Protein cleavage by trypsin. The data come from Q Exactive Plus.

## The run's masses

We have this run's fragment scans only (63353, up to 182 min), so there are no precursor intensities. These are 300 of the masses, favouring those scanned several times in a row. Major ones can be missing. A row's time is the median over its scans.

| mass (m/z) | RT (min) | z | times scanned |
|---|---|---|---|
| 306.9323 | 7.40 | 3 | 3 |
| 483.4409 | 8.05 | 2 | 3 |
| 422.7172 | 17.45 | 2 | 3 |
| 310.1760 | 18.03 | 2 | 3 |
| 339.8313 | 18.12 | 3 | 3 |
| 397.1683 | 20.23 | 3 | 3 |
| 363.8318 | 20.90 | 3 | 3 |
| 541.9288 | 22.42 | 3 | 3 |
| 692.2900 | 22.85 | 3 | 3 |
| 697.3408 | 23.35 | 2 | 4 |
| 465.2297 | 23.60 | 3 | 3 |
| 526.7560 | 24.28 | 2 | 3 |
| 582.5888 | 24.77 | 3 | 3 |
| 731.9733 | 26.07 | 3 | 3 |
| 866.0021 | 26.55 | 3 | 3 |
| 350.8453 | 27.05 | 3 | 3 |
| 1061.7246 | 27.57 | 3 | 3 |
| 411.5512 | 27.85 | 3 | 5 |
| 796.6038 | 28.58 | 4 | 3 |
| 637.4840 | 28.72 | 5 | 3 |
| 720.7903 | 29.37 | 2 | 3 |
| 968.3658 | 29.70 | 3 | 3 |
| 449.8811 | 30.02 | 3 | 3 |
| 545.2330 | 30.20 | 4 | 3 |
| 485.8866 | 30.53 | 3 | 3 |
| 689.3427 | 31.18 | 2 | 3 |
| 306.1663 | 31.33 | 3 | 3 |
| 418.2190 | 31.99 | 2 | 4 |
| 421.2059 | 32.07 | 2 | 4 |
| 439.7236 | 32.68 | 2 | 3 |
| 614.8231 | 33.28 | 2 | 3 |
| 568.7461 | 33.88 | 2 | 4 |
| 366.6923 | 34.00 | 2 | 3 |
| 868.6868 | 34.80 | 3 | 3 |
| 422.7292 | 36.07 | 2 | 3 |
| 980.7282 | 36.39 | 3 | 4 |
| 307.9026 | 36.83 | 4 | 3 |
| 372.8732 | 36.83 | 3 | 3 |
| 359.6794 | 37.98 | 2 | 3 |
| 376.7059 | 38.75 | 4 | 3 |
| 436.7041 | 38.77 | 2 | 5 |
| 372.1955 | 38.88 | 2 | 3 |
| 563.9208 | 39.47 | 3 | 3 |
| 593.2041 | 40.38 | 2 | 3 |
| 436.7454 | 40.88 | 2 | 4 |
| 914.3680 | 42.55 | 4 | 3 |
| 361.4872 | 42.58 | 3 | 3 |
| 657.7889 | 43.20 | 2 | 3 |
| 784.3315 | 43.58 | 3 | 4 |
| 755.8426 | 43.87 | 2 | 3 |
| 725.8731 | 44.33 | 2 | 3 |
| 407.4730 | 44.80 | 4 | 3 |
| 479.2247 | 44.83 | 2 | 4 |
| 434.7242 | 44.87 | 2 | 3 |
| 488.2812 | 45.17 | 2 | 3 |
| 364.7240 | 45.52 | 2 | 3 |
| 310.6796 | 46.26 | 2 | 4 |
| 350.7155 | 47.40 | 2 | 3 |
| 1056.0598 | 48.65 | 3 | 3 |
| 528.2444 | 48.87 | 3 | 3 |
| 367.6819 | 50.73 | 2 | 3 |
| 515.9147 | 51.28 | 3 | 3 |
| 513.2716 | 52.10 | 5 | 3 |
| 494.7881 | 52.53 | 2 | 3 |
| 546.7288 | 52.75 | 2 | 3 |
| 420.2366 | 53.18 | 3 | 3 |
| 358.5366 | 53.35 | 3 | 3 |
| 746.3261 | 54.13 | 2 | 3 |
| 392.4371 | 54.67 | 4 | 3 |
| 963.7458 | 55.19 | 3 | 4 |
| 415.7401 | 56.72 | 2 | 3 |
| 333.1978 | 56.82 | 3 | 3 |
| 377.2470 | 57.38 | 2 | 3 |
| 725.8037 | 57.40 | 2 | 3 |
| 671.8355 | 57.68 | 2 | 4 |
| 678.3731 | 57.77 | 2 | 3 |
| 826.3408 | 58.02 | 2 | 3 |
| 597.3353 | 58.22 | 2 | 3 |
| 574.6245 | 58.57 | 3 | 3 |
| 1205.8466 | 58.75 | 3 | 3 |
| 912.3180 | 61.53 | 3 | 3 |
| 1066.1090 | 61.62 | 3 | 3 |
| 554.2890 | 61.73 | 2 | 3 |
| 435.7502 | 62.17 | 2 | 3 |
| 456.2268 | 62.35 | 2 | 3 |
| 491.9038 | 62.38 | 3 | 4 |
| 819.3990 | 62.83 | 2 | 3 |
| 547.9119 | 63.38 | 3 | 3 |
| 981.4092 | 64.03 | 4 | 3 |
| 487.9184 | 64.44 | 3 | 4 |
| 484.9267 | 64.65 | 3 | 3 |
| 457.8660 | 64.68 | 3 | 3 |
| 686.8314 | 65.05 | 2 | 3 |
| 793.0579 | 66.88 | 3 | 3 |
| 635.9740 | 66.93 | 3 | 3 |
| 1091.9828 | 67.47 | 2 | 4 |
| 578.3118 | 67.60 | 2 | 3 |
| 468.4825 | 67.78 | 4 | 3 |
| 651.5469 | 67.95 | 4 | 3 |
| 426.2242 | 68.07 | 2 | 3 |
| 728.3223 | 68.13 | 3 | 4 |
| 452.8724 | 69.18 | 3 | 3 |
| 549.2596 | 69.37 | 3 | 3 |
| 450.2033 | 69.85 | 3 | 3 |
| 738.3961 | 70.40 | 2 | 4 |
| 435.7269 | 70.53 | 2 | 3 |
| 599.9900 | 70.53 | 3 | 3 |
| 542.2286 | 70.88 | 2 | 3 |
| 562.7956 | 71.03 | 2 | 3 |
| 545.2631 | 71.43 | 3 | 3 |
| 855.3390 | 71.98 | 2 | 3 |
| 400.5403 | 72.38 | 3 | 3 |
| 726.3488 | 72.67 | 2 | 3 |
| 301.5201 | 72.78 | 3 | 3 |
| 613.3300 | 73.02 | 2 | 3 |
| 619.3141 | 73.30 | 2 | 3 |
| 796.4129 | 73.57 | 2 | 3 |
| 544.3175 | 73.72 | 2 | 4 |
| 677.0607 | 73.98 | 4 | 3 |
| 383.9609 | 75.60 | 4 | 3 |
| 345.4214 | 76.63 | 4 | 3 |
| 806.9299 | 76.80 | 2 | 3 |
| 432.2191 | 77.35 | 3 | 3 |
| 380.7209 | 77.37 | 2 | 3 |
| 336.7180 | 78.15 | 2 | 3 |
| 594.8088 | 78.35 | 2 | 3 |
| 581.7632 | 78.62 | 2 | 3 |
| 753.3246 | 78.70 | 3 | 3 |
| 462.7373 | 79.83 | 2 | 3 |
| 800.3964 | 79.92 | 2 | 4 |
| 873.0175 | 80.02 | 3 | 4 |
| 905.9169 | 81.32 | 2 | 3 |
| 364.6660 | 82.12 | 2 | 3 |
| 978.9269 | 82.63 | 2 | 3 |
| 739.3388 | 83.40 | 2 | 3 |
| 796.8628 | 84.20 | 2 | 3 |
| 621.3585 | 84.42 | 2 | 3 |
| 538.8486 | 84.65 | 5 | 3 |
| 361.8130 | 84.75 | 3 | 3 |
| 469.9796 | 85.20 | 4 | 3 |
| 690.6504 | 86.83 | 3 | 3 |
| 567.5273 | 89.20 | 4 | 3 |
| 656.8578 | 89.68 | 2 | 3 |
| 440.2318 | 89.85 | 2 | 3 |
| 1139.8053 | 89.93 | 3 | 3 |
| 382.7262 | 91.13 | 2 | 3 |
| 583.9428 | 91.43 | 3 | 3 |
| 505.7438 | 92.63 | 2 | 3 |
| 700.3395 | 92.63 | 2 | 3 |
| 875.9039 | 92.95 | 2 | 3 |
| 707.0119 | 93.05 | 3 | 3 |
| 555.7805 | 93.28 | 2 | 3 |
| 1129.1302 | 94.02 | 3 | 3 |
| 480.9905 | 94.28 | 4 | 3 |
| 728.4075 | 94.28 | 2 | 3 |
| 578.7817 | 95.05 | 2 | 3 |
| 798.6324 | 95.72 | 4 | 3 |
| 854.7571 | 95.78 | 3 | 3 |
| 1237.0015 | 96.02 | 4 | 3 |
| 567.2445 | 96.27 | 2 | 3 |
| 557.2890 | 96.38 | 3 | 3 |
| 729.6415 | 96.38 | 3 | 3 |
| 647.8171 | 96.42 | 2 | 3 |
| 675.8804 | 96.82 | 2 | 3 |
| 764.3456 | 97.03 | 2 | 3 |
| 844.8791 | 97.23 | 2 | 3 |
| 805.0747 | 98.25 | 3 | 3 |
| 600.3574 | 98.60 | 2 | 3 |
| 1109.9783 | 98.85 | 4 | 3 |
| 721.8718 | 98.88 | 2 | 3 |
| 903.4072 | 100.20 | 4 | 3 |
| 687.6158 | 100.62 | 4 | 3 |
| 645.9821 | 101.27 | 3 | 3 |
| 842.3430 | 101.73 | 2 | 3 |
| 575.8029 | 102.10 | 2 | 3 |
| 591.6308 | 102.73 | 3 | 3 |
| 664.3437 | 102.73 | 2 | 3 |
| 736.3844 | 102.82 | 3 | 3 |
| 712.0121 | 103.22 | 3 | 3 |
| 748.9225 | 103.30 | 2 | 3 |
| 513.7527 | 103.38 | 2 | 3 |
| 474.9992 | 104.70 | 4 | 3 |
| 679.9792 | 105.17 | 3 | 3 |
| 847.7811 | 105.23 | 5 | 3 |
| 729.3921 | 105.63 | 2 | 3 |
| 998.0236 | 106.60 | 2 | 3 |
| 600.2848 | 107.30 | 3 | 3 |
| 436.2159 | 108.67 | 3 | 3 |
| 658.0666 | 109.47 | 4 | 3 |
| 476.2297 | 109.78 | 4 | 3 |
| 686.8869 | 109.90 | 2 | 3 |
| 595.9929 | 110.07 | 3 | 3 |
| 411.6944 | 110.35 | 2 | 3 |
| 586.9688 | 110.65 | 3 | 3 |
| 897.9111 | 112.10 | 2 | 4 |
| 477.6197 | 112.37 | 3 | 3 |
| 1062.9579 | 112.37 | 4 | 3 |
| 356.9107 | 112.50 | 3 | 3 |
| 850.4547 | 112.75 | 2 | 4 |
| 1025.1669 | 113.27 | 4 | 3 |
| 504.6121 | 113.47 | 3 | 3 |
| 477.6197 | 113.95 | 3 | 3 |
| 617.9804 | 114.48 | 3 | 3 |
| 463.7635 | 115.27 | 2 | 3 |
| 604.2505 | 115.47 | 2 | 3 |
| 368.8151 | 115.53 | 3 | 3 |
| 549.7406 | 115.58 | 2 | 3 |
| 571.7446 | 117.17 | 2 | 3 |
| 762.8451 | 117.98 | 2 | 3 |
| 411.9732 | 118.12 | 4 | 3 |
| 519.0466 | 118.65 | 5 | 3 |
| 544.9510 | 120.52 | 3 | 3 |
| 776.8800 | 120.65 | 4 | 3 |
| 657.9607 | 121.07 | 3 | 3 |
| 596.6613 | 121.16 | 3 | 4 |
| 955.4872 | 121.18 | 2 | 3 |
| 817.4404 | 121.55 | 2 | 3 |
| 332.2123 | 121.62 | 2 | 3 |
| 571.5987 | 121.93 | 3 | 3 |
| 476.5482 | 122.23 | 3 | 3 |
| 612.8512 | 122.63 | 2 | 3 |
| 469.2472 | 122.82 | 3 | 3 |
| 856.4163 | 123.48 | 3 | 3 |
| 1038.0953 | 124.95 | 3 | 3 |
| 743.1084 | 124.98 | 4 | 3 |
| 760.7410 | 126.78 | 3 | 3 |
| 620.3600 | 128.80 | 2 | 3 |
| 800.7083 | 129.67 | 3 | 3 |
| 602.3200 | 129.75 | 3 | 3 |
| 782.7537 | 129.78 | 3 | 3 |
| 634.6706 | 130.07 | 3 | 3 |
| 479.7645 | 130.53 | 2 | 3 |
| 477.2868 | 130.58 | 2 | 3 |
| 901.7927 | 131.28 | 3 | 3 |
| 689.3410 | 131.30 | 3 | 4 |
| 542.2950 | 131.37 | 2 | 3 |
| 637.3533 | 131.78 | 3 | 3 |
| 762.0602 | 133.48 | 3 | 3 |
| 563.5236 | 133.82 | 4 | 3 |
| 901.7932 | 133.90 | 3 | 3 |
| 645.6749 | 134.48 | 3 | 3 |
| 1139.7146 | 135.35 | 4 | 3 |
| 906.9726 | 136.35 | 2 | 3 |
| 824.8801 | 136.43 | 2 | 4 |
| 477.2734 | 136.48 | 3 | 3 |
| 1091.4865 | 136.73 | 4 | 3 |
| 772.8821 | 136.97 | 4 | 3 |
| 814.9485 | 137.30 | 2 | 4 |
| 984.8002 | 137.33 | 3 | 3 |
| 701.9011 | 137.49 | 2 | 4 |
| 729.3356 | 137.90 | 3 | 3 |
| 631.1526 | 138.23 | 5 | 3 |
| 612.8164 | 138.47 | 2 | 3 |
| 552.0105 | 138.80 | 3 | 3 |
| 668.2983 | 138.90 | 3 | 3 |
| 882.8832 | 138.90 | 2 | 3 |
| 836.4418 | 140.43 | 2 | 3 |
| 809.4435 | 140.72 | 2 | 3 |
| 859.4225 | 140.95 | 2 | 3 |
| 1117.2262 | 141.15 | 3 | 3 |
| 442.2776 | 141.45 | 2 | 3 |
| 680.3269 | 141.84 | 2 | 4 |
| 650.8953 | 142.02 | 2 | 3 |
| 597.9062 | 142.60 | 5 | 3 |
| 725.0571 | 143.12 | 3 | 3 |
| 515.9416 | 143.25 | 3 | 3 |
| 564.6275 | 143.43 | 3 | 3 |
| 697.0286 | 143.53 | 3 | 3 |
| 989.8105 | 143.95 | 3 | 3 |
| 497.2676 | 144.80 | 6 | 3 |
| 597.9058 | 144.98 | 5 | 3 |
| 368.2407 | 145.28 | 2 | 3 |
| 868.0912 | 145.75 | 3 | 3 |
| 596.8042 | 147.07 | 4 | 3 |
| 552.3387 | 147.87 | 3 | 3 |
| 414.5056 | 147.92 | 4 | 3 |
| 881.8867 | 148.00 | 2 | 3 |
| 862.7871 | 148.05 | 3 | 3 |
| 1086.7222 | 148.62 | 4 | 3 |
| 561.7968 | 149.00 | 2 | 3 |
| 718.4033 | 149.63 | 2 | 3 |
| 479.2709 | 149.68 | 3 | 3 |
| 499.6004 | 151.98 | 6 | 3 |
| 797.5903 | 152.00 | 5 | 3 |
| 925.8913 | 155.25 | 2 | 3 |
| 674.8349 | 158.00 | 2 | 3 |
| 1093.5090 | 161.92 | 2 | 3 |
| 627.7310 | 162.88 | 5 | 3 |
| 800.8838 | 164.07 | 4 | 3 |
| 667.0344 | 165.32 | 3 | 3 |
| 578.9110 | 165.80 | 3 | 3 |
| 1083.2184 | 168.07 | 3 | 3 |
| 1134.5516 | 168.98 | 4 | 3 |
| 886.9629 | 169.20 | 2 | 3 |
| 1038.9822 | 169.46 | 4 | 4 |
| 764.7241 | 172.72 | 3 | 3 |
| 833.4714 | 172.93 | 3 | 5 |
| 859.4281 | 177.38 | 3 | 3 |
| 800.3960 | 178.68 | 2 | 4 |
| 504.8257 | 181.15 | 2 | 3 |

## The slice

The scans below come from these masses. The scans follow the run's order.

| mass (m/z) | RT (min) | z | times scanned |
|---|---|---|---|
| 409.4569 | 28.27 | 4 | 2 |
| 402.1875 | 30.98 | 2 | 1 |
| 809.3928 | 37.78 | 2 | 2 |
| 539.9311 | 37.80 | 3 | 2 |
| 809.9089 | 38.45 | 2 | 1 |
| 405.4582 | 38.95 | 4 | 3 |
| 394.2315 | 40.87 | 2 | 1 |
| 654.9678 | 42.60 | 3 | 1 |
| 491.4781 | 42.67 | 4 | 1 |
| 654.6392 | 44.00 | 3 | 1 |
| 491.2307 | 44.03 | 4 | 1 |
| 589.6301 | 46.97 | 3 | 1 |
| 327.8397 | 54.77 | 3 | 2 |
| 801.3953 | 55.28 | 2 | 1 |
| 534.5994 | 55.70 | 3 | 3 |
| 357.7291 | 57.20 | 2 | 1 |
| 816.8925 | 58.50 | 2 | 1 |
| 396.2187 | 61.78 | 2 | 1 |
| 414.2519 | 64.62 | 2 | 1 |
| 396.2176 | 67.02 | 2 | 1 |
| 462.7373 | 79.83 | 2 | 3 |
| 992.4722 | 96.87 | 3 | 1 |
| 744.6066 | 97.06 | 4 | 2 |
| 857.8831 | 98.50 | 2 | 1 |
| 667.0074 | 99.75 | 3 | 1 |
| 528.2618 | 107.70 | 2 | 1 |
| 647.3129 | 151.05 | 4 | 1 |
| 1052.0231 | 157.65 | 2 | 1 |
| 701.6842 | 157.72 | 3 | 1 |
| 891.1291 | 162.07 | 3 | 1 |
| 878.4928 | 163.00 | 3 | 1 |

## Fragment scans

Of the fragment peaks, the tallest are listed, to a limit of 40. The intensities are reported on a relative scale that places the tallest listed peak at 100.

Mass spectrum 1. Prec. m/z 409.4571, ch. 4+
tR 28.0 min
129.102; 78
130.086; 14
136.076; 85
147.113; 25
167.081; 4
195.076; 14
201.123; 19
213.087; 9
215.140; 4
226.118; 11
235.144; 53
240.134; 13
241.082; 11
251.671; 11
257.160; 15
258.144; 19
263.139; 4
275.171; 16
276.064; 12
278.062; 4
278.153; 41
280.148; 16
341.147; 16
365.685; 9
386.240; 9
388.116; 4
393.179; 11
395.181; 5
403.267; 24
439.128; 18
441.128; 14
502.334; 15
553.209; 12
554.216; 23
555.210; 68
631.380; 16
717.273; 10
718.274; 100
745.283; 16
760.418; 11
What each peak is: y1-H2O = 129.102; y1-NH3 = 130.086; y1 = 147.113; b2-NH3 = 241.082; y4++ = 251.671; y2-H2O = 257.160; y2-NH3 = 258.144; y2 = 275.171; b3-CH4SO = 341.147; y3-NH3 = 386.240; b3-NH3 = 388.116; y3 = 403.267; y4 = 502.334; y5 = 631.380; b6-NH3 = 745.283; y6 = 760.418
Sequences that fit:
1. QEM(ox)NKDLEEVKQK (confident)

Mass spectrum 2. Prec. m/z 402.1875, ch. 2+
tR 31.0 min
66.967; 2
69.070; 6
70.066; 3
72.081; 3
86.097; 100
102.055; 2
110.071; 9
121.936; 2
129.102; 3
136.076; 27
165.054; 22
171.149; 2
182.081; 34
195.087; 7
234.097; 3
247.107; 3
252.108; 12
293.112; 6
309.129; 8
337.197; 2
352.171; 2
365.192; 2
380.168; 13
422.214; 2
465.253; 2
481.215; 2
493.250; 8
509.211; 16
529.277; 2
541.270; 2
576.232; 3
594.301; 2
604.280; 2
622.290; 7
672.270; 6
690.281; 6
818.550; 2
What each peak is: immonium L/I = 86.097; immonium E = 102.055; immonium H = 110.071; immonium Y = 136.076; y1 = 182.081; internal GH = 195.087; internal GGH = 252.108; y2-H2O = 293.112; internal GGHG = 309.129; a4 = 337.197; b4 = 365.192; b5 = 422.214; a6 = 465.253; b6 = 493.250; y5 = 576.232; a7 = 594.301; b7-H2O = 604.280; b7 = 622.290; y7-H2O = 672.270; y7 = 690.281
Sequences that fit:
1. IGGHGAEY (confident)

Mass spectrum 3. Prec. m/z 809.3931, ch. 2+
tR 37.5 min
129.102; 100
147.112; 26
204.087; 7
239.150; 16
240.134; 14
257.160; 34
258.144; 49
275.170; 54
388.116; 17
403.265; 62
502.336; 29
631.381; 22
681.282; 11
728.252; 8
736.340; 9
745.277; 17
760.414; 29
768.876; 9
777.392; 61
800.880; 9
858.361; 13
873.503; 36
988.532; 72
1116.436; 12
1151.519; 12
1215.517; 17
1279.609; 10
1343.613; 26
Relative to scan 1, this peptide measures about 17.03 Da lighter. Shared peaks include that scan's y1, y2, y3, y4, y5 and y6.
What each peak is: y1-H2O = 129.102; y1 = 147.112; y2-H2O = 257.160; y2-NH3 = 258.144; y2 = 275.170; b3 = 388.116; y3 = 403.265; y4 = 502.336; y5 = 631.381; b6-CH4SO = 681.282; b6-NH3 = 728.252; b12++ = 736.340; b6 = 745.277; y6 = 760.414; prec-CH4SO++ = 777.392; prec-NH3++ = 800.880; b7 = 858.361; y7 = 873.503; y8 = 988.532; b9 = 1116.436; b10-CH4SO = 1151.519; b10 = 1215.517; b11-CH4SO = 1279.609; b11 = 1343.613
Sequences that fit:
1. (pyro)-QEM(ox)NKDLEEVKQK (confident)

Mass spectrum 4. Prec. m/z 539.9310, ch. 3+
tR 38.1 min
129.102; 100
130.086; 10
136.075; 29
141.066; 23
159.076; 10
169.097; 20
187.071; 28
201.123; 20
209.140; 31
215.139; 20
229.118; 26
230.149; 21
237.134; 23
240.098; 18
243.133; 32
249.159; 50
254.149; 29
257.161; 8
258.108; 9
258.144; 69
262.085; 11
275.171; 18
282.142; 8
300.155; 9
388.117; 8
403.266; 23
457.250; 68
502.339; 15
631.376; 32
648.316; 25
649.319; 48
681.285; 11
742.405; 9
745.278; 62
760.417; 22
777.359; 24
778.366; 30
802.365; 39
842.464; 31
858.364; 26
Same neutral mass as scan 3, at another charge. Shared peaks include scan 3's b3, b6, b7, y2, y3, y4, y5 and y6.
What each peak is: y1-H2O = 129.102; y1-NH3 = 130.086; y2-H2O = 257.161; y2-NH3 = 258.144; y2 = 275.171; b3 = 388.117; y3 = 403.266; y4 = 502.339; y5 = 631.376; b6-CH4SO = 681.285; y6-H2O = 742.405; b6 = 745.278; y6 = 760.417; b7 = 858.364
Sequences that fit:
1. (pyro)-QEM(ox)NKDLEEVKQK (confident)

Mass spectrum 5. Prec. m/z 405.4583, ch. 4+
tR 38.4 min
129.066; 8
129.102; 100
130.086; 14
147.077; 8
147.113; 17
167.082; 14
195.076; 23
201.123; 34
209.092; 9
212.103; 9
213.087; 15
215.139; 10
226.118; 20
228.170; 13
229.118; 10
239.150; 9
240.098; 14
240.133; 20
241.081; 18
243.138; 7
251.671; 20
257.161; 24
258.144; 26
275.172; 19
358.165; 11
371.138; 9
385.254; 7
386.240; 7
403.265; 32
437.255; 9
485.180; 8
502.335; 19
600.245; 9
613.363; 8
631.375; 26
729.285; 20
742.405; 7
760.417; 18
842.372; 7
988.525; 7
Against scan 1, the neutral mass is about 16.00 Da lighter. Recurring here: scan 1's y1, y2, y3, y4, y4++, y5 and y6.
What each peak is: y1-H2O = 129.102; y1-NH3 = 130.086; y1 = 147.113; internal DL-CO = 201.123; internal VK = 228.170; internal DL = 229.118; b2-H2O = 240.098; b2-NH3 = 241.081; y4++ = 251.671; y2-H2O = 257.161; y2-NH3 = 258.144; y2 = 275.172; b3-H2O = 371.138; y3-H2O = 385.254; y3-NH3 = 386.240; y3 = 403.265; y7++ = 437.255; b4-H2O = 485.180; y4 = 502.335; y5-H2O = 613.363; y5 = 631.375; b6-NH3 = 729.285; y6-H2O = 742.405; y6 = 760.417; b7-NH3 = 842.372; y8 = 988.525
Sequences that fit:
1. QEMNKDLEEVKQK (confident)

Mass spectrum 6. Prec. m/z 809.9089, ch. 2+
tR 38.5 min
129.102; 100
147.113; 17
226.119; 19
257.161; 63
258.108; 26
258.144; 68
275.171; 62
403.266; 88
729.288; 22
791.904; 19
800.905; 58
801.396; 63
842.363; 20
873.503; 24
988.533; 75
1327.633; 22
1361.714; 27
The same neutral mass as scan 5, in a different charge state and at about the same time. Recurring here: that scan's y1, y2, y3 and y8.
What each peak is: y1-H2O = 129.102; y1 = 147.113; y2-H2O = 257.161; b2 = 258.108; y2-NH3 = 258.144; y2 = 275.171; y3 = 403.266; b6-NH3 = 729.288; prec-H2O++ = 800.905; prec-NH3++ = 801.396; b7-NH3 = 842.363; y7 = 873.503; y8 = 988.533; y11 = 1361.714
Sequences that fit:
1. QEMNKDLEEVKQK (confident)

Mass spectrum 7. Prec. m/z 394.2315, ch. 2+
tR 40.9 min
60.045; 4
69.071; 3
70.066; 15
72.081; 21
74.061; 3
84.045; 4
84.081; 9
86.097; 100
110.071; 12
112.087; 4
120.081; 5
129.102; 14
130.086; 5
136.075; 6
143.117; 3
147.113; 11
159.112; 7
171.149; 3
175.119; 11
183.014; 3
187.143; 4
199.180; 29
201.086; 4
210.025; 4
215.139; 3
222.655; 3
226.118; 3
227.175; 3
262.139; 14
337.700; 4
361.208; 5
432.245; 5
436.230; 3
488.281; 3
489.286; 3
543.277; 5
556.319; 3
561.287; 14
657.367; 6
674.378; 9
What each peak is: immonium V = 72.081; immonium E-H2O = 84.045; immonium K-NH3 = 84.081; immonium L/I = 86.097; y1-H2O = 129.102; y1-NH3 = 130.086; y1 = 147.113; a2 = 199.180; internal EA = 201.086; b2 = 227.175; y2 = 262.139; y3 = 361.208; y4 = 432.245; y5-H2O = 543.277; y5 = 561.287; y6 = 674.378
Sequences that fit:
1. LIEAVDK (confident)

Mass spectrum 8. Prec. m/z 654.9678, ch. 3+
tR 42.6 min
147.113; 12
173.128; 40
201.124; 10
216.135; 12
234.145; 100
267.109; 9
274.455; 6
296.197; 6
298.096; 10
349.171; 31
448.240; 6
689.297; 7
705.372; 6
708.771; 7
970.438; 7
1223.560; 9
What each peak is: y1 = 147.113; a2 = 173.128; b2 = 201.124; y2-H2O = 216.135; y2 = 234.145; internal HE = 267.109; b3-H2O = 296.197; internal C(cam)H = 298.096; y3 = 349.171; y4 = 448.240; y6 = 705.372; b8 = 970.438; y11 = 1223.560
Sequences that fit:
1. ISIC(cam)HETEAGC(cam)KEVN(deam)SK (confident)

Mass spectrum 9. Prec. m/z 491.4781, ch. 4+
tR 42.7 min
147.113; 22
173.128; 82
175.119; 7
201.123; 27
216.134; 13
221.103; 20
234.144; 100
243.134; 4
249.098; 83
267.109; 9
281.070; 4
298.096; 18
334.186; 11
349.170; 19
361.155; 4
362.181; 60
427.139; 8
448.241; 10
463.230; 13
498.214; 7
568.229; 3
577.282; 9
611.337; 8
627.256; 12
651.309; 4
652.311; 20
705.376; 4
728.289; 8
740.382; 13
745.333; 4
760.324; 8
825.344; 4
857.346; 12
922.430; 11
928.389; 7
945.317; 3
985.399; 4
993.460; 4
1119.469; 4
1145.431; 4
Same neutral mass as scan 8, at another charge and at about the same time. Recurring here: scan 8's b2, y1, y2, y3, y4 and y6.
What each peak is: y1 = 147.113; a2 = 173.128; b2 = 201.123; y2-H2O = 216.134; y2 = 234.144; internal HE-H2O = 249.098; internal HE = 267.109; internal C(cam)H = 298.096; y3 = 349.170; internal SIC(cam) = 361.155; internal C(cam)HE = 427.139; y4 = 448.241; internal SIC(cam)H = 498.214; y5 = 577.282; y6 = 705.376; y13++ = 745.333; y14++ = 825.344; y8 = 922.430; y9 = 993.460
Sequences that fit:
1. ISIC(cam)HETEAGC(cam)KEVN(deam)SK (confident)

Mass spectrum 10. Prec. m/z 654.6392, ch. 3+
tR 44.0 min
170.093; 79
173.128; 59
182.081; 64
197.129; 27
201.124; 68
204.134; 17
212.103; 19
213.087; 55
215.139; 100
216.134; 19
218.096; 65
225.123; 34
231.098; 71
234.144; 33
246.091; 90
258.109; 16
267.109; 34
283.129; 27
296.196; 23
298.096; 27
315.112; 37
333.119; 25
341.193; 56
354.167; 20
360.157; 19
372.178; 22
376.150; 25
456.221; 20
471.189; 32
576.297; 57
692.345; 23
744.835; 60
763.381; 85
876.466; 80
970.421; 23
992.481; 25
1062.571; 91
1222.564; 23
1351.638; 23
Relative to scan 8, this peptide measures about 0.99 Da lighter. Shared peaks include that scan's b2, b8 and y2. Moved by the same mass: that scan's y11 to 1222.564.
What each peak is: a2 = 173.128; b2 = 201.124; y2-H2O = 216.134; y2 = 234.144; internal EAG = 258.109; b3-H2O = 296.196; b4-H2O = 456.221; y5 = 576.297; y13++ = 744.835; b8 = 970.421; y9 = 992.481; y11 = 1222.564; y12 = 1351.638
Sequences that fit:
1. ISIC(cam)HETEAGC(cam)KEVNSK (fairly confident)

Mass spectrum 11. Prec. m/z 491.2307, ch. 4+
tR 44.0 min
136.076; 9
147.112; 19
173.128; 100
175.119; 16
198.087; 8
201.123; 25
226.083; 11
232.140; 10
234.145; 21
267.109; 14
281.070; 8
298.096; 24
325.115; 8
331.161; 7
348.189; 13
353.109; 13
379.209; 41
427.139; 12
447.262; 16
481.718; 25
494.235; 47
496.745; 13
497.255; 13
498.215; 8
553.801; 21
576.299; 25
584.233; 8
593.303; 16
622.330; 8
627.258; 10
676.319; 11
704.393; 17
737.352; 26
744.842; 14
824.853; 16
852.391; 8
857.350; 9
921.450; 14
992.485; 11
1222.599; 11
The same neutral mass as scan 10, in a different charge state and at about the same time. Shared peaks include scan 10's b2, y2, y5, y9 and y13++.
What each peak is: y1 = 147.112; a2 = 173.128; b2 = 201.123; y2 = 234.145; internal HE = 267.109; internal C(cam)H = 298.096; y3-NH3 = 331.161; y3 = 348.189; internal C(cam)HE = 427.139; y4 = 447.262; y9++ = 496.745; internal SIC(cam)H = 498.215; y5 = 576.299; y12++ = 676.319; y6 = 704.393; y13++ = 744.842; y14++ = 824.853; y8 = 921.450; y9 = 992.485
Sequences that fit:
1. ISIC(cam)HETEAGC(cam)KEVNSK (confident)

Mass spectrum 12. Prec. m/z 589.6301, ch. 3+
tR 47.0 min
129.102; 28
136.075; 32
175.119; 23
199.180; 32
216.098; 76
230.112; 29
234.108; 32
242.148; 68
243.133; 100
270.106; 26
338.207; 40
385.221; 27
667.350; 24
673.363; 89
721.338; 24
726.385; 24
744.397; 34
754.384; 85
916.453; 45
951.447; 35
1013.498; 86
What each peak is: y1 = 175.119; internal PGD = 270.106; b3 = 385.221; b6 = 667.350; y6 = 673.363; y7-H2O = 726.385; y7 = 744.397; b7 = 754.384; y9 = 916.453; y10 = 1013.498
Sequences that fit:
1. LRDPNASPGDAGEQAIR (fairly confident)

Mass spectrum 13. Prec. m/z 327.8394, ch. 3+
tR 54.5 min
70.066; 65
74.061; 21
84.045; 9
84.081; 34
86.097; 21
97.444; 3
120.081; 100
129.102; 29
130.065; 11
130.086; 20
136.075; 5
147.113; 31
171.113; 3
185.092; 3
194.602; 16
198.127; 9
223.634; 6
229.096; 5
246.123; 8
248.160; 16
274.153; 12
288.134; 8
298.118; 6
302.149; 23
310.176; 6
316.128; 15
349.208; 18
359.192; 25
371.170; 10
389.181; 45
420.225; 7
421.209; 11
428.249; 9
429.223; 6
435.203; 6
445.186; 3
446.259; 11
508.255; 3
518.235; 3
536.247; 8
What each peak is: -
Sequences that fit: no peptide assigned

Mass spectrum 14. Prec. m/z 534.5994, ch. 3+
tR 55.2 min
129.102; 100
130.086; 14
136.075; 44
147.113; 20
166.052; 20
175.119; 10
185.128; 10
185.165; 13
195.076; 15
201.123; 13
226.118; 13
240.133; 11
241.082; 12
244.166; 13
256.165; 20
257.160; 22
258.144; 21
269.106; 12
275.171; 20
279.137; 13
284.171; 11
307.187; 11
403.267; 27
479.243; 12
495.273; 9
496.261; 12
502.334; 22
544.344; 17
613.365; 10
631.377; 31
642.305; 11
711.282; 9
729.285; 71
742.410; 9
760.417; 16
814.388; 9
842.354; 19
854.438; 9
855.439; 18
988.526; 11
Against scan 4, this peptide measures about 15.99 Da lighter. The peaks in common include scan 4's y2, y3, y4, y5 and y6. Shifted by that mass: that scan's b6 to 729.285.
What each peak is: y1-H2O = 129.102; y1-NH3 = 130.086; y1 = 147.113; b2 = 241.082; y2-H2O = 257.160; y2-NH3 = 258.144; y2 = 275.171; y5-H2O++ = 307.187; y3 = 403.267; y4 = 502.334; y5-H2O = 613.365; y5 = 631.377; b6-H2O = 711.282; b6 = 729.285; y6-H2O = 742.410; y6 = 760.417; y8 = 988.526
Sequences that fit:
1. (pyro)-QEMNKDLEEVKQK (confident)

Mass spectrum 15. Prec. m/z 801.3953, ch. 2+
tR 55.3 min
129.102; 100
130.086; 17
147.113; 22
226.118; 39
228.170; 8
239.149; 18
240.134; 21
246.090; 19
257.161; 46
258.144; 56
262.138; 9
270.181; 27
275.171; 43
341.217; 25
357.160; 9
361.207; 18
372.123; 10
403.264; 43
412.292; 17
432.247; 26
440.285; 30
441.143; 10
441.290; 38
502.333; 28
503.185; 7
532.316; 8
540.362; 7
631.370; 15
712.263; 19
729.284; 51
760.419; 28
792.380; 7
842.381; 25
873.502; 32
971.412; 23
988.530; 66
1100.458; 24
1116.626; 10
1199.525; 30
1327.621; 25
Same neutral mass as scan 14, in a different charge state and at about the same time. Shared peaks include that scan's b6, y1, y2, y3, y4, y5, y6 and y8.
What each peak is: y1-H2O = 129.102; y1-NH3 = 130.086; y1 = 147.113; internal VK = 228.170; internal MN = 246.090; y2-H2O = 257.161; y2-NH3 = 258.144; y2 = 275.171; b3 = 372.123; y3 = 403.264; y4 = 502.333; y5 = 631.370; b6-NH3 = 712.263; b6 = 729.284; y6 = 760.419; prec-H2O++ = 792.380; y7 = 873.502; b8 = 971.412; y8 = 988.530; b9 = 1100.458; y9 = 1116.626; b10 = 1199.525; b11 = 1327.621
Sequences that fit:
1. (pyro)-QEMNKDLEEVKQK (confident)

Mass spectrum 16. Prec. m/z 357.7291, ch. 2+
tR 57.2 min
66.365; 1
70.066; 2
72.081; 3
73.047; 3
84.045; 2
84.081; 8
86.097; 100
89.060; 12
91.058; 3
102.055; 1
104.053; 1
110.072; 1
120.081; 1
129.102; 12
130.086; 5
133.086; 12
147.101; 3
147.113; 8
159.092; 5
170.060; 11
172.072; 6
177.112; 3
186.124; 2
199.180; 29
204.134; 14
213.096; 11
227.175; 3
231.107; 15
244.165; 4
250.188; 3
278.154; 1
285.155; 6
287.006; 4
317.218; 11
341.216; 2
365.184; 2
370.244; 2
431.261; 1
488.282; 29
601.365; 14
What each peak is: immonium K-NH3 = 84.081; immonium L/I = 86.097; y1-H2O = 129.102; y1-NH3 = 130.086; y1 = 147.113; internal GN = 172.072; y2-H2O = 186.124; a2 = 199.180; y2 = 204.134; b2 = 227.175; internal LGN = 285.155; y3 = 317.218; y4 = 431.261; y5 = 488.282; y6 = 601.365
Sequences that fit:
1. LLGNLGK (confident)

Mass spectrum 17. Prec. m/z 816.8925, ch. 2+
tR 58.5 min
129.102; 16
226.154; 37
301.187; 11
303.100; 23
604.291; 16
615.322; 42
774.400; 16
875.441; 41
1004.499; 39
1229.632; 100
What each peak is: y1-H2O = 129.102; y2-H2O = 226.154; y3 = 301.187; b2 = 303.100; y6 = 604.291; y12++ = 615.322; y8 = 774.400; y9 = 875.441; y10 = 1004.499; y12 = 1229.632
Sequences that fit:
1. (ac)-METPKETAVESSGPK (confident)

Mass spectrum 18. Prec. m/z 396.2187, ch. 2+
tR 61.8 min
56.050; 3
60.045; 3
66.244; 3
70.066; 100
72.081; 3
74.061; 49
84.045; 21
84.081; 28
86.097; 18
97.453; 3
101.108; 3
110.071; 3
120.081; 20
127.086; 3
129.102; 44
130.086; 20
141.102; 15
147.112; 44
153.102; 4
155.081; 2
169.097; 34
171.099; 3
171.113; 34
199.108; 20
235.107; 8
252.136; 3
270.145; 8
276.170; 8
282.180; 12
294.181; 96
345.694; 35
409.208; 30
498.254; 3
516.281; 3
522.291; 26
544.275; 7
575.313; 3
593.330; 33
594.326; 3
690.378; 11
What each peak is: immonium P = 70.066; a1 = 74.061; immonium K-NH3 = 84.081; immonium L/I = 86.097; immonium K = 101.108; immonium F = 120.081; y1-H2O = 129.102; y1-NH3 = 130.086; internal PA-CO = 141.102; y1 = 147.112; internal PA = 169.097; a2 = 171.113; b2 = 199.108; b3-H2O = 252.136; b3 = 270.145; y2-H2O = 276.170; internal PAL = 282.180; y2 = 294.181; y6++ = 345.694; y3 = 409.208; b5 = 498.254; y4 = 522.291; internal PALN(deam)F = 544.275; y5 = 593.330; y6 = 690.378
Sequences that fit:
1. TPALN(deam)FK (confident)

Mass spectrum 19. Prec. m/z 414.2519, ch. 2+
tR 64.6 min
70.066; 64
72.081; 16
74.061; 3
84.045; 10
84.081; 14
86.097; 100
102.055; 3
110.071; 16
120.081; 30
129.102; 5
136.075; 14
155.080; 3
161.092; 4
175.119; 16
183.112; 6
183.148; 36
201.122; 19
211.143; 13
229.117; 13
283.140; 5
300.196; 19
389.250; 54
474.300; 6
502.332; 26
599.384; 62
What each peak is: immonium P = 70.066; immonium T = 74.061; immonium L/I = 86.097; y1 = 175.119; internal PI-CO = 183.148; a2 = 201.122; internal PI = 211.143; b2 = 229.117; y5++ = 300.196; y3 = 389.250; y4 = 502.332; y5 = 599.384
Sequences that fit:
1. IDPILTR (fairly confident)

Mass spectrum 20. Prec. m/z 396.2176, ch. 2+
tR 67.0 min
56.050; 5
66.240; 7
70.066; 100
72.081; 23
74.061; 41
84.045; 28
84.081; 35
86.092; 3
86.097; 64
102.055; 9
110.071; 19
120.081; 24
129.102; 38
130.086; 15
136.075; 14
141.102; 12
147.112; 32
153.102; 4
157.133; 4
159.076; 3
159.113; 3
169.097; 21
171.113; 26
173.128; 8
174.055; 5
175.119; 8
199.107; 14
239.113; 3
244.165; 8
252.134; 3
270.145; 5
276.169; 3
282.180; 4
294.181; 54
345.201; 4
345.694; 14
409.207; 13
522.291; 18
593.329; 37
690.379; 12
The same precursor as scan 18, but 5 min later. The peaks in common include scan 18's b3, y1, y2, y3, y4, y5, y6 and y6++.
What each peak is: immonium P = 70.066; a1 = 74.061; immonium K-NH3 = 84.081; immonium L/I = 86.097; immonium F = 120.081; y1-H2O = 129.102; y1-NH3 = 130.086; internal PA-CO = 141.102; y1 = 147.112; internal PA = 169.097; a2 = 171.113; b2 = 199.107; b3-H2O = 252.134; b3 = 270.145; y2-H2O = 276.169; internal PAL = 282.180; y2 = 294.181; y6++ = 345.694; y3 = 409.207; y4 = 522.291; y5 = 593.329; y6 = 690.379
Sequences that fit:
1. TPALN(deam)FK (confident)

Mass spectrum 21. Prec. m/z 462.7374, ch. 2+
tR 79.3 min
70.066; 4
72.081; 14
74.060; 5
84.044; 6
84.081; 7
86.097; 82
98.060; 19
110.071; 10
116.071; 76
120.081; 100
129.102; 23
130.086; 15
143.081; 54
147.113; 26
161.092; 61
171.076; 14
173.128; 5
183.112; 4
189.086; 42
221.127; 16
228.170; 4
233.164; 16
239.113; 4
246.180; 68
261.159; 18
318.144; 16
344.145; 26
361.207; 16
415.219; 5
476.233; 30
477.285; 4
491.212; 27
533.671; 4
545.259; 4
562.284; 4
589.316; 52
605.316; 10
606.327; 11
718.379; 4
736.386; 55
What each peak is: immonium V = 72.081; immonium T = 74.060; immonium K-NH3 = 84.081; immonium L/I = 86.097; immonium F = 120.081; y1-H2O = 129.102; y1-NH3 = 130.086; y1 = 147.113; a2 = 161.092; b2-H2O = 171.076; b2 = 189.086; y2-H2O = 228.170; internal FL-CO = 233.164; y2 = 246.180; internal FL = 261.159; b3-H2O = 318.144; internal LDD = 344.145; y3 = 361.207; y4 = 476.233; internal FLDD = 491.212; y5 = 589.316; y6-H2O = 718.379; y6 = 736.386
Sequences that fit:
1. STFLDDVK (confident)

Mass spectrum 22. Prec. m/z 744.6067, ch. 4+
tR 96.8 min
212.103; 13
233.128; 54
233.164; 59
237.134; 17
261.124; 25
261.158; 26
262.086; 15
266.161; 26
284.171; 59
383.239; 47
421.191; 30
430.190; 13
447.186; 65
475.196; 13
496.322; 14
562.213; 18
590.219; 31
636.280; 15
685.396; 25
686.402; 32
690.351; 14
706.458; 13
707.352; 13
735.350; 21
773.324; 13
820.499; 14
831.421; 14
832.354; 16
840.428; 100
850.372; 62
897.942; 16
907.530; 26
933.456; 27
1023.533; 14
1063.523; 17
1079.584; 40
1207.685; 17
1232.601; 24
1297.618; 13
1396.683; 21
What each peak is: internal PN = 212.103; internal PY-CO = 233.128; a2 = 233.164; internal VH = 237.134; internal PY = 261.124; b2 = 261.158; internal C(cam)T = 262.086; y2-H2O = 266.161; y2 = 284.171; y3 = 383.239; b3 = 421.191; internal DPYA = 447.186; y4 = 496.322; b6 = 636.280; y6 = 706.458; a7 = 707.352; b7 = 735.350; y8 = 820.499; y16-H2O++ = 831.421; b8-H2O = 832.354; y16++ = 840.428; b8 = 850.372; y17++ = 897.942; y9 = 907.530; y18++ = 933.456; y20++ = 1063.523; y11 = 1079.584; y12 = 1207.685
Sequences that fit:
1. FLC(cam)TGGVDPYADPNTC(cam)KGDSGGPLIVHK (confident)

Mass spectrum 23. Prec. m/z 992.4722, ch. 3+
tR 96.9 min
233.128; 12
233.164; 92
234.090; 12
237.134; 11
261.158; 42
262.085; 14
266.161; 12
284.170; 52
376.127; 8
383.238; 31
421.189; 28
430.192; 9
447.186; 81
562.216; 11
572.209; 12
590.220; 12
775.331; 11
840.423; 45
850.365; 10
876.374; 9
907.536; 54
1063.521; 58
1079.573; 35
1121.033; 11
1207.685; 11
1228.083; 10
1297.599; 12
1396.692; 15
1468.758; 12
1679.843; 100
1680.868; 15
The same neutral mass as scan 22, in a different charge state and at about the same time. The peaks in common include scan 22's b8, y2, y3, y9, y11, y12, y16++ and y20++.
What each peak is: a2 = 233.164; internal C(cam)T-CO = 234.090; internal VH = 237.134; b2 = 261.158; internal C(cam)T = 262.085; y2-H2O = 266.161; y2 = 284.170; internal NTC(cam) = 376.127; y3 = 383.238; b3 = 421.189; internal DPYA = 447.186; y16++ = 840.423; b8 = 850.365; y9 = 907.536; y20++ = 1063.521; y11 = 1079.573; y21++ = 1121.033; y12 = 1207.685; y14 = 1468.758; y16 = 1679.843
Sequences that fit:
1. FLC(cam)TGGVDPYADPNTC(cam)KGDSGGPLIVHK (fairly confident)

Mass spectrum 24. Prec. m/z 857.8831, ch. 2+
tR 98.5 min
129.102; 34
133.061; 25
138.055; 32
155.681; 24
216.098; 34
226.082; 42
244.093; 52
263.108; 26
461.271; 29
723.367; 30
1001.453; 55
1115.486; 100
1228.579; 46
What each peak is: y1-H2O = 129.102; a2 = 216.098; b2-H2O = 226.082; b2 = 244.093; y4 = 461.271; y6 = 723.367; y8 = 1001.453; y9 = 1115.486; y10 = 1228.579
Sequences that fit:
1. NENELNYDFDNSLK (fairly confident)

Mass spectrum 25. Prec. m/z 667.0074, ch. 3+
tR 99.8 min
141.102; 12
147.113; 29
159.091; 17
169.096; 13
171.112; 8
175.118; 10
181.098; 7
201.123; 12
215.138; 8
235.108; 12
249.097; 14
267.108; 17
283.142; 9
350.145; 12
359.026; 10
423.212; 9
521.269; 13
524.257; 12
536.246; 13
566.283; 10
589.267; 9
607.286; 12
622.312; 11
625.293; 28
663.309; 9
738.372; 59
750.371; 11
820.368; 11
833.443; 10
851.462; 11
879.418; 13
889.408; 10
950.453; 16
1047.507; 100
What each peak is: internal PA-CO = 141.102; y1 = 147.113; immonium W = 159.091; internal PA = 169.096; internal TV = 201.123; internal LT = 215.138; b2-H2O = 249.097; b2 = 267.108; b3-H2O = 350.145; y4 = 521.269; y9++ = 524.257; b5-H2O = 536.246; b6-H2O = 607.286; y5 = 622.312; b6 = 625.293; b7 = 738.372; y6 = 750.371; b8-H2O = 833.443; b8 = 851.462; y7 = 879.418; y8 = 950.453; y9 = 1047.507
Sequences that fit:
1. EHTVSALLTPAEQTSTWK (confident)

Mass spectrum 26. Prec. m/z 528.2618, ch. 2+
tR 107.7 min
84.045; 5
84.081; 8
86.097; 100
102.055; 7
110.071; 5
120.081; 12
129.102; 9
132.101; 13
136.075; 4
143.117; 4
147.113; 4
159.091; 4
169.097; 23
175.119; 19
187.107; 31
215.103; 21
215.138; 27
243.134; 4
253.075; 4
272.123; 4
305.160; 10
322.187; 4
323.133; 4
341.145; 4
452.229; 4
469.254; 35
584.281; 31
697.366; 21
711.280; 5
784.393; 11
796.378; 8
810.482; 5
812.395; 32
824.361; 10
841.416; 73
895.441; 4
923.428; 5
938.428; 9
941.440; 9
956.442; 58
What each peak is: immonium L/I = 86.097; immonium F = 120.081; y1 = 175.119; a2 = 187.107; b2 = 215.103; b3 = 272.123; y2-NH3 = 305.160; y2 = 322.187; b4-H2O = 341.145; y3-NH3 = 452.229; y3 = 469.254; y4 = 584.281; y5 = 697.366; y6 = 784.393; y7 = 841.416; y8-H2O = 938.428; y8 = 956.442
Sequences that fit:
1. VDGSIDFFR (confident)

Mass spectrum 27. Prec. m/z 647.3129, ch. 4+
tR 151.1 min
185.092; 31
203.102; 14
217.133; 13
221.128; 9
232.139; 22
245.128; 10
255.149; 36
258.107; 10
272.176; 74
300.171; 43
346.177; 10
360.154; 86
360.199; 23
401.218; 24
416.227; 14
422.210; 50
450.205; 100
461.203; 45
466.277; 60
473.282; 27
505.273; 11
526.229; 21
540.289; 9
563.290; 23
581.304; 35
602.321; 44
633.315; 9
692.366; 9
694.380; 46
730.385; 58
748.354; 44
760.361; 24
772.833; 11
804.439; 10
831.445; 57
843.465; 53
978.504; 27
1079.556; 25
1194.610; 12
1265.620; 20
What each peak is: internal PS = 185.092; internal PF-CO = 217.133; internal PF = 245.128; a2 = 272.176; b2 = 300.171; internal TPF = 346.177; internal PFD = 360.154; b3 = 401.218; y6++ = 416.227; internal TPFD = 461.203; y3 = 466.277; y8++ = 540.289; y4-H2O = 563.290; y4 = 581.304; y10++ = 633.315; y5 = 694.380; y12++ = 748.354; b6 = 760.361; y6 = 831.445; y7 = 978.504; y8 = 1079.556; y9 = 1194.610; y10 = 1265.620
Sequences that fit:
1. WLTPFDPSFTEADTFHLDKYR (confident)

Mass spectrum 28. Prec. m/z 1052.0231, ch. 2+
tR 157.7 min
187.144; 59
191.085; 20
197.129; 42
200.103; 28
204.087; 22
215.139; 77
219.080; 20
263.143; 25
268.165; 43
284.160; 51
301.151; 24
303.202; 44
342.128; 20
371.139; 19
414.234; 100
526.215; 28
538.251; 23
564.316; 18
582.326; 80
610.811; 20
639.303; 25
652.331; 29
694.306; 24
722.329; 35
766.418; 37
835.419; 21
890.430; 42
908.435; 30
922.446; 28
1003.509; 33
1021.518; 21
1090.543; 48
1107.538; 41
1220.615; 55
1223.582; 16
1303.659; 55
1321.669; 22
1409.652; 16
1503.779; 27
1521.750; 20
What each peak is: a2 = 187.144; internal SM-CO = 191.085; b2-H2O = 197.129; internal AQ = 200.103; b2 = 215.139; internal SM = 219.080; y2 = 263.143; b3-H2O = 268.165; internal TAQ = 301.151; internal PED = 342.128; b4 = 414.234; internal PSPED = 526.215; b6-H2O = 564.316; b6 = 582.326; internal PSPEDL = 639.303; b8 = 766.418; b11 = 1107.538; b12 = 1220.615; b13-H2O = 1303.659; b13 = 1321.669; b15-H2O = 1503.779
Sequences that fit:
1. LTAQPAPSPEDLTLSMSTIM (fairly confident)

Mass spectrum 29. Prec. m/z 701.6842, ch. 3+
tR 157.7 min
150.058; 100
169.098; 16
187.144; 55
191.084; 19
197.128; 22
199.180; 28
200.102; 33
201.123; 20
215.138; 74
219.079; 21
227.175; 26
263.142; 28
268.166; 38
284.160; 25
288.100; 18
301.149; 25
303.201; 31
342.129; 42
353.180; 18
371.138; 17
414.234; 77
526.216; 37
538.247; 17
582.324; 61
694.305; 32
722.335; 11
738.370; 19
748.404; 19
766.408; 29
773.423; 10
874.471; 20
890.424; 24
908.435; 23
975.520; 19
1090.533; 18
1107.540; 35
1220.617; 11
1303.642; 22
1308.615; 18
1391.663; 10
Same neutral mass as scan 28, in a different charge state and at about the same time. Shared peaks include scan 28's b2, b4, b6, b8, b11, b12 and y2.
What each peak is: y1 = 150.058; internal PA = 169.098; a2 = 187.144; internal SM-CO = 191.084; b2-H2O = 197.128; internal AQ = 200.102; internal LS = 201.123; b2 = 215.138; internal SM = 219.079; y2 = 263.142; b3-H2O = 268.166; internal TAQ = 301.149; internal PED = 342.129; internal PAPS = 353.180; b4 = 414.234; internal PSPED = 526.216; b6 = 582.324; b8-H2O = 748.404; b8 = 766.408; b11 = 1107.540; b12 = 1220.617; b13-H2O = 1303.642
Sequences that fit:
1. LTAQPAPSPEDLTLSMSTIM (fairly confident)

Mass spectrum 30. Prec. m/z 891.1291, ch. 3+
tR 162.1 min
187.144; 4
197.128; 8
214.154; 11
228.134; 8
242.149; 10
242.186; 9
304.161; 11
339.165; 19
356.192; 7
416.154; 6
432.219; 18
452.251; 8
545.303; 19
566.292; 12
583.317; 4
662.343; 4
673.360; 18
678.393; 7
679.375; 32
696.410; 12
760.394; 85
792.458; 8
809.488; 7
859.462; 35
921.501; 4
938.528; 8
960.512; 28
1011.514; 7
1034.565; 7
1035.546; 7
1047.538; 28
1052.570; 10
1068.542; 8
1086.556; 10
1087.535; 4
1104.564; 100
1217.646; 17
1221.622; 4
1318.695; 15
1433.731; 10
What each peak is: a2 = 214.154; internal LN = 228.134; b2 = 242.149; y2 = 304.161; b3-NH3 = 339.165; b3 = 356.192; internal NWD = 416.154; y3 = 432.219; b4-NH3 = 452.251; y4 = 545.303; b5-NH3 = 566.292; b5 = 583.317; y5 = 673.360; b6-H2O = 678.393; b6-NH3 = 679.375; y6 = 760.394; b7-NH3 = 792.458; b7 = 809.488; y7 = 859.462; b8-NH3 = 921.501; b8 = 938.528; y8 = 960.512; b9-H2O = 1034.565; b9-NH3 = 1035.546; y9 = 1047.538; b9 = 1052.570; y10-H2O = 1086.556; y10-NH3 = 1087.535; y10 = 1104.564; y11 = 1217.646; b10-NH3 = 1221.622; y12 = 1318.695; y13 = 1433.731
Sequences that fit:
1. QLNLNLLENWDTLGSTVSQLQER (confident)

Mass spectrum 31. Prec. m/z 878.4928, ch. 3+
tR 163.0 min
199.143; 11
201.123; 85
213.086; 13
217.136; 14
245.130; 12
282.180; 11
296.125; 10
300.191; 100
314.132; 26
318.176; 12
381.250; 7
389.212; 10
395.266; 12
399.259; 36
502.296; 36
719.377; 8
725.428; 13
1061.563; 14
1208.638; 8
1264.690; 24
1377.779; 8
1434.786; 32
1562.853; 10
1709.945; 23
What each peak is: internal VV = 199.143; b2 = 201.123; internal PD = 213.086; b3-H2O = 282.180; internal PDT-H2O = 296.125; b3 = 300.191; internal PDT = 314.132; y3 = 318.176; b4-H2O = 381.250; y4 = 389.212; b4 = 399.259; y5 = 502.296; y20++ = 1061.563; y12 = 1264.690; y13 = 1377.779; y15 = 1562.853
Sequences that fit:
1. SLVVLPDTVFQGLGNLHELVLAGNK (confident)

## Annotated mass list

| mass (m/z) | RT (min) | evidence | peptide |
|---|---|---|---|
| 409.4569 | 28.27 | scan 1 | QEM(ox)NKDLEEVKQK |
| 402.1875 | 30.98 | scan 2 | IGGHGAEY |
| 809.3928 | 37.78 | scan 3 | (pyro)-QEM(ox)NKDLEEVKQK |
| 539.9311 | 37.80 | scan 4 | (pyro)-QEM(ox)NKDLEEVKQK |
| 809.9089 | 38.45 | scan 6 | QEMNKDLEEVKQK |
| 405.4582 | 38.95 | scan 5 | QEMNKDLEEVKQK |
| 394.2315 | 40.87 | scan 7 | LIEAVDK |
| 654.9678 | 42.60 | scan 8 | ISIC(cam)HETEAGC(cam)KEVN(deam)SK |
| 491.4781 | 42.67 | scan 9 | ISIC(cam)HETEAGC(cam)KEVN(deam)SK |
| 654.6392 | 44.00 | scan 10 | ISIC(cam)HETEAGC(cam)KEVNSK |
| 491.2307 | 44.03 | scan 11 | ISIC(cam)HETEAGC(cam)KEVNSK |
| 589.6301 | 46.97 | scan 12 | LRDPNASPGDAGEQAIR |
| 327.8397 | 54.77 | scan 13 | unlabelled |
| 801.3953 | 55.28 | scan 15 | (pyro)-QEMNKDLEEVKQK |
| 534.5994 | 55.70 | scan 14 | (pyro)-QEMNKDLEEVKQK |
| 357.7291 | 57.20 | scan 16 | LLGNLGK |
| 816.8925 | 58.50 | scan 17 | (ac)-METPKETAVESSGPK |
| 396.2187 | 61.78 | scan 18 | TPALN(deam)FK |
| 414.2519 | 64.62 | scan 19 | IDPILTR |
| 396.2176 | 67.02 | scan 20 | TPALN(deam)FK |
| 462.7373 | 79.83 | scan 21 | STFLDDVK |
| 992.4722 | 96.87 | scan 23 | FLC(cam)TGGVDPYADPNTC(cam)KGDSGGPLIVHK |
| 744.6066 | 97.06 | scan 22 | FLC(cam)TGGVDPYADPNTC(cam)KGDSGGPLIVHK |
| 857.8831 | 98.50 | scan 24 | NENELNYDFDNSLK |
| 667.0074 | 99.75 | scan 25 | EHTVSALLTPAEQTSTWK |
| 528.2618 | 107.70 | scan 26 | VDGSIDFFR |
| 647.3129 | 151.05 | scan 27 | WLTPFDPSFTEADTFHLDKYR |
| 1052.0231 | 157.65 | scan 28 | LTAQPAPSPEDLTLSMSTIM |
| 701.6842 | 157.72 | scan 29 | LTAQPAPSPEDLTLSMSTIM |
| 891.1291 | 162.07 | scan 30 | QLNLNLLENWDTLGSTVSQLQER |
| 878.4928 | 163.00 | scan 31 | SLVVLPDTVFQGLGNLHELVLAGNK |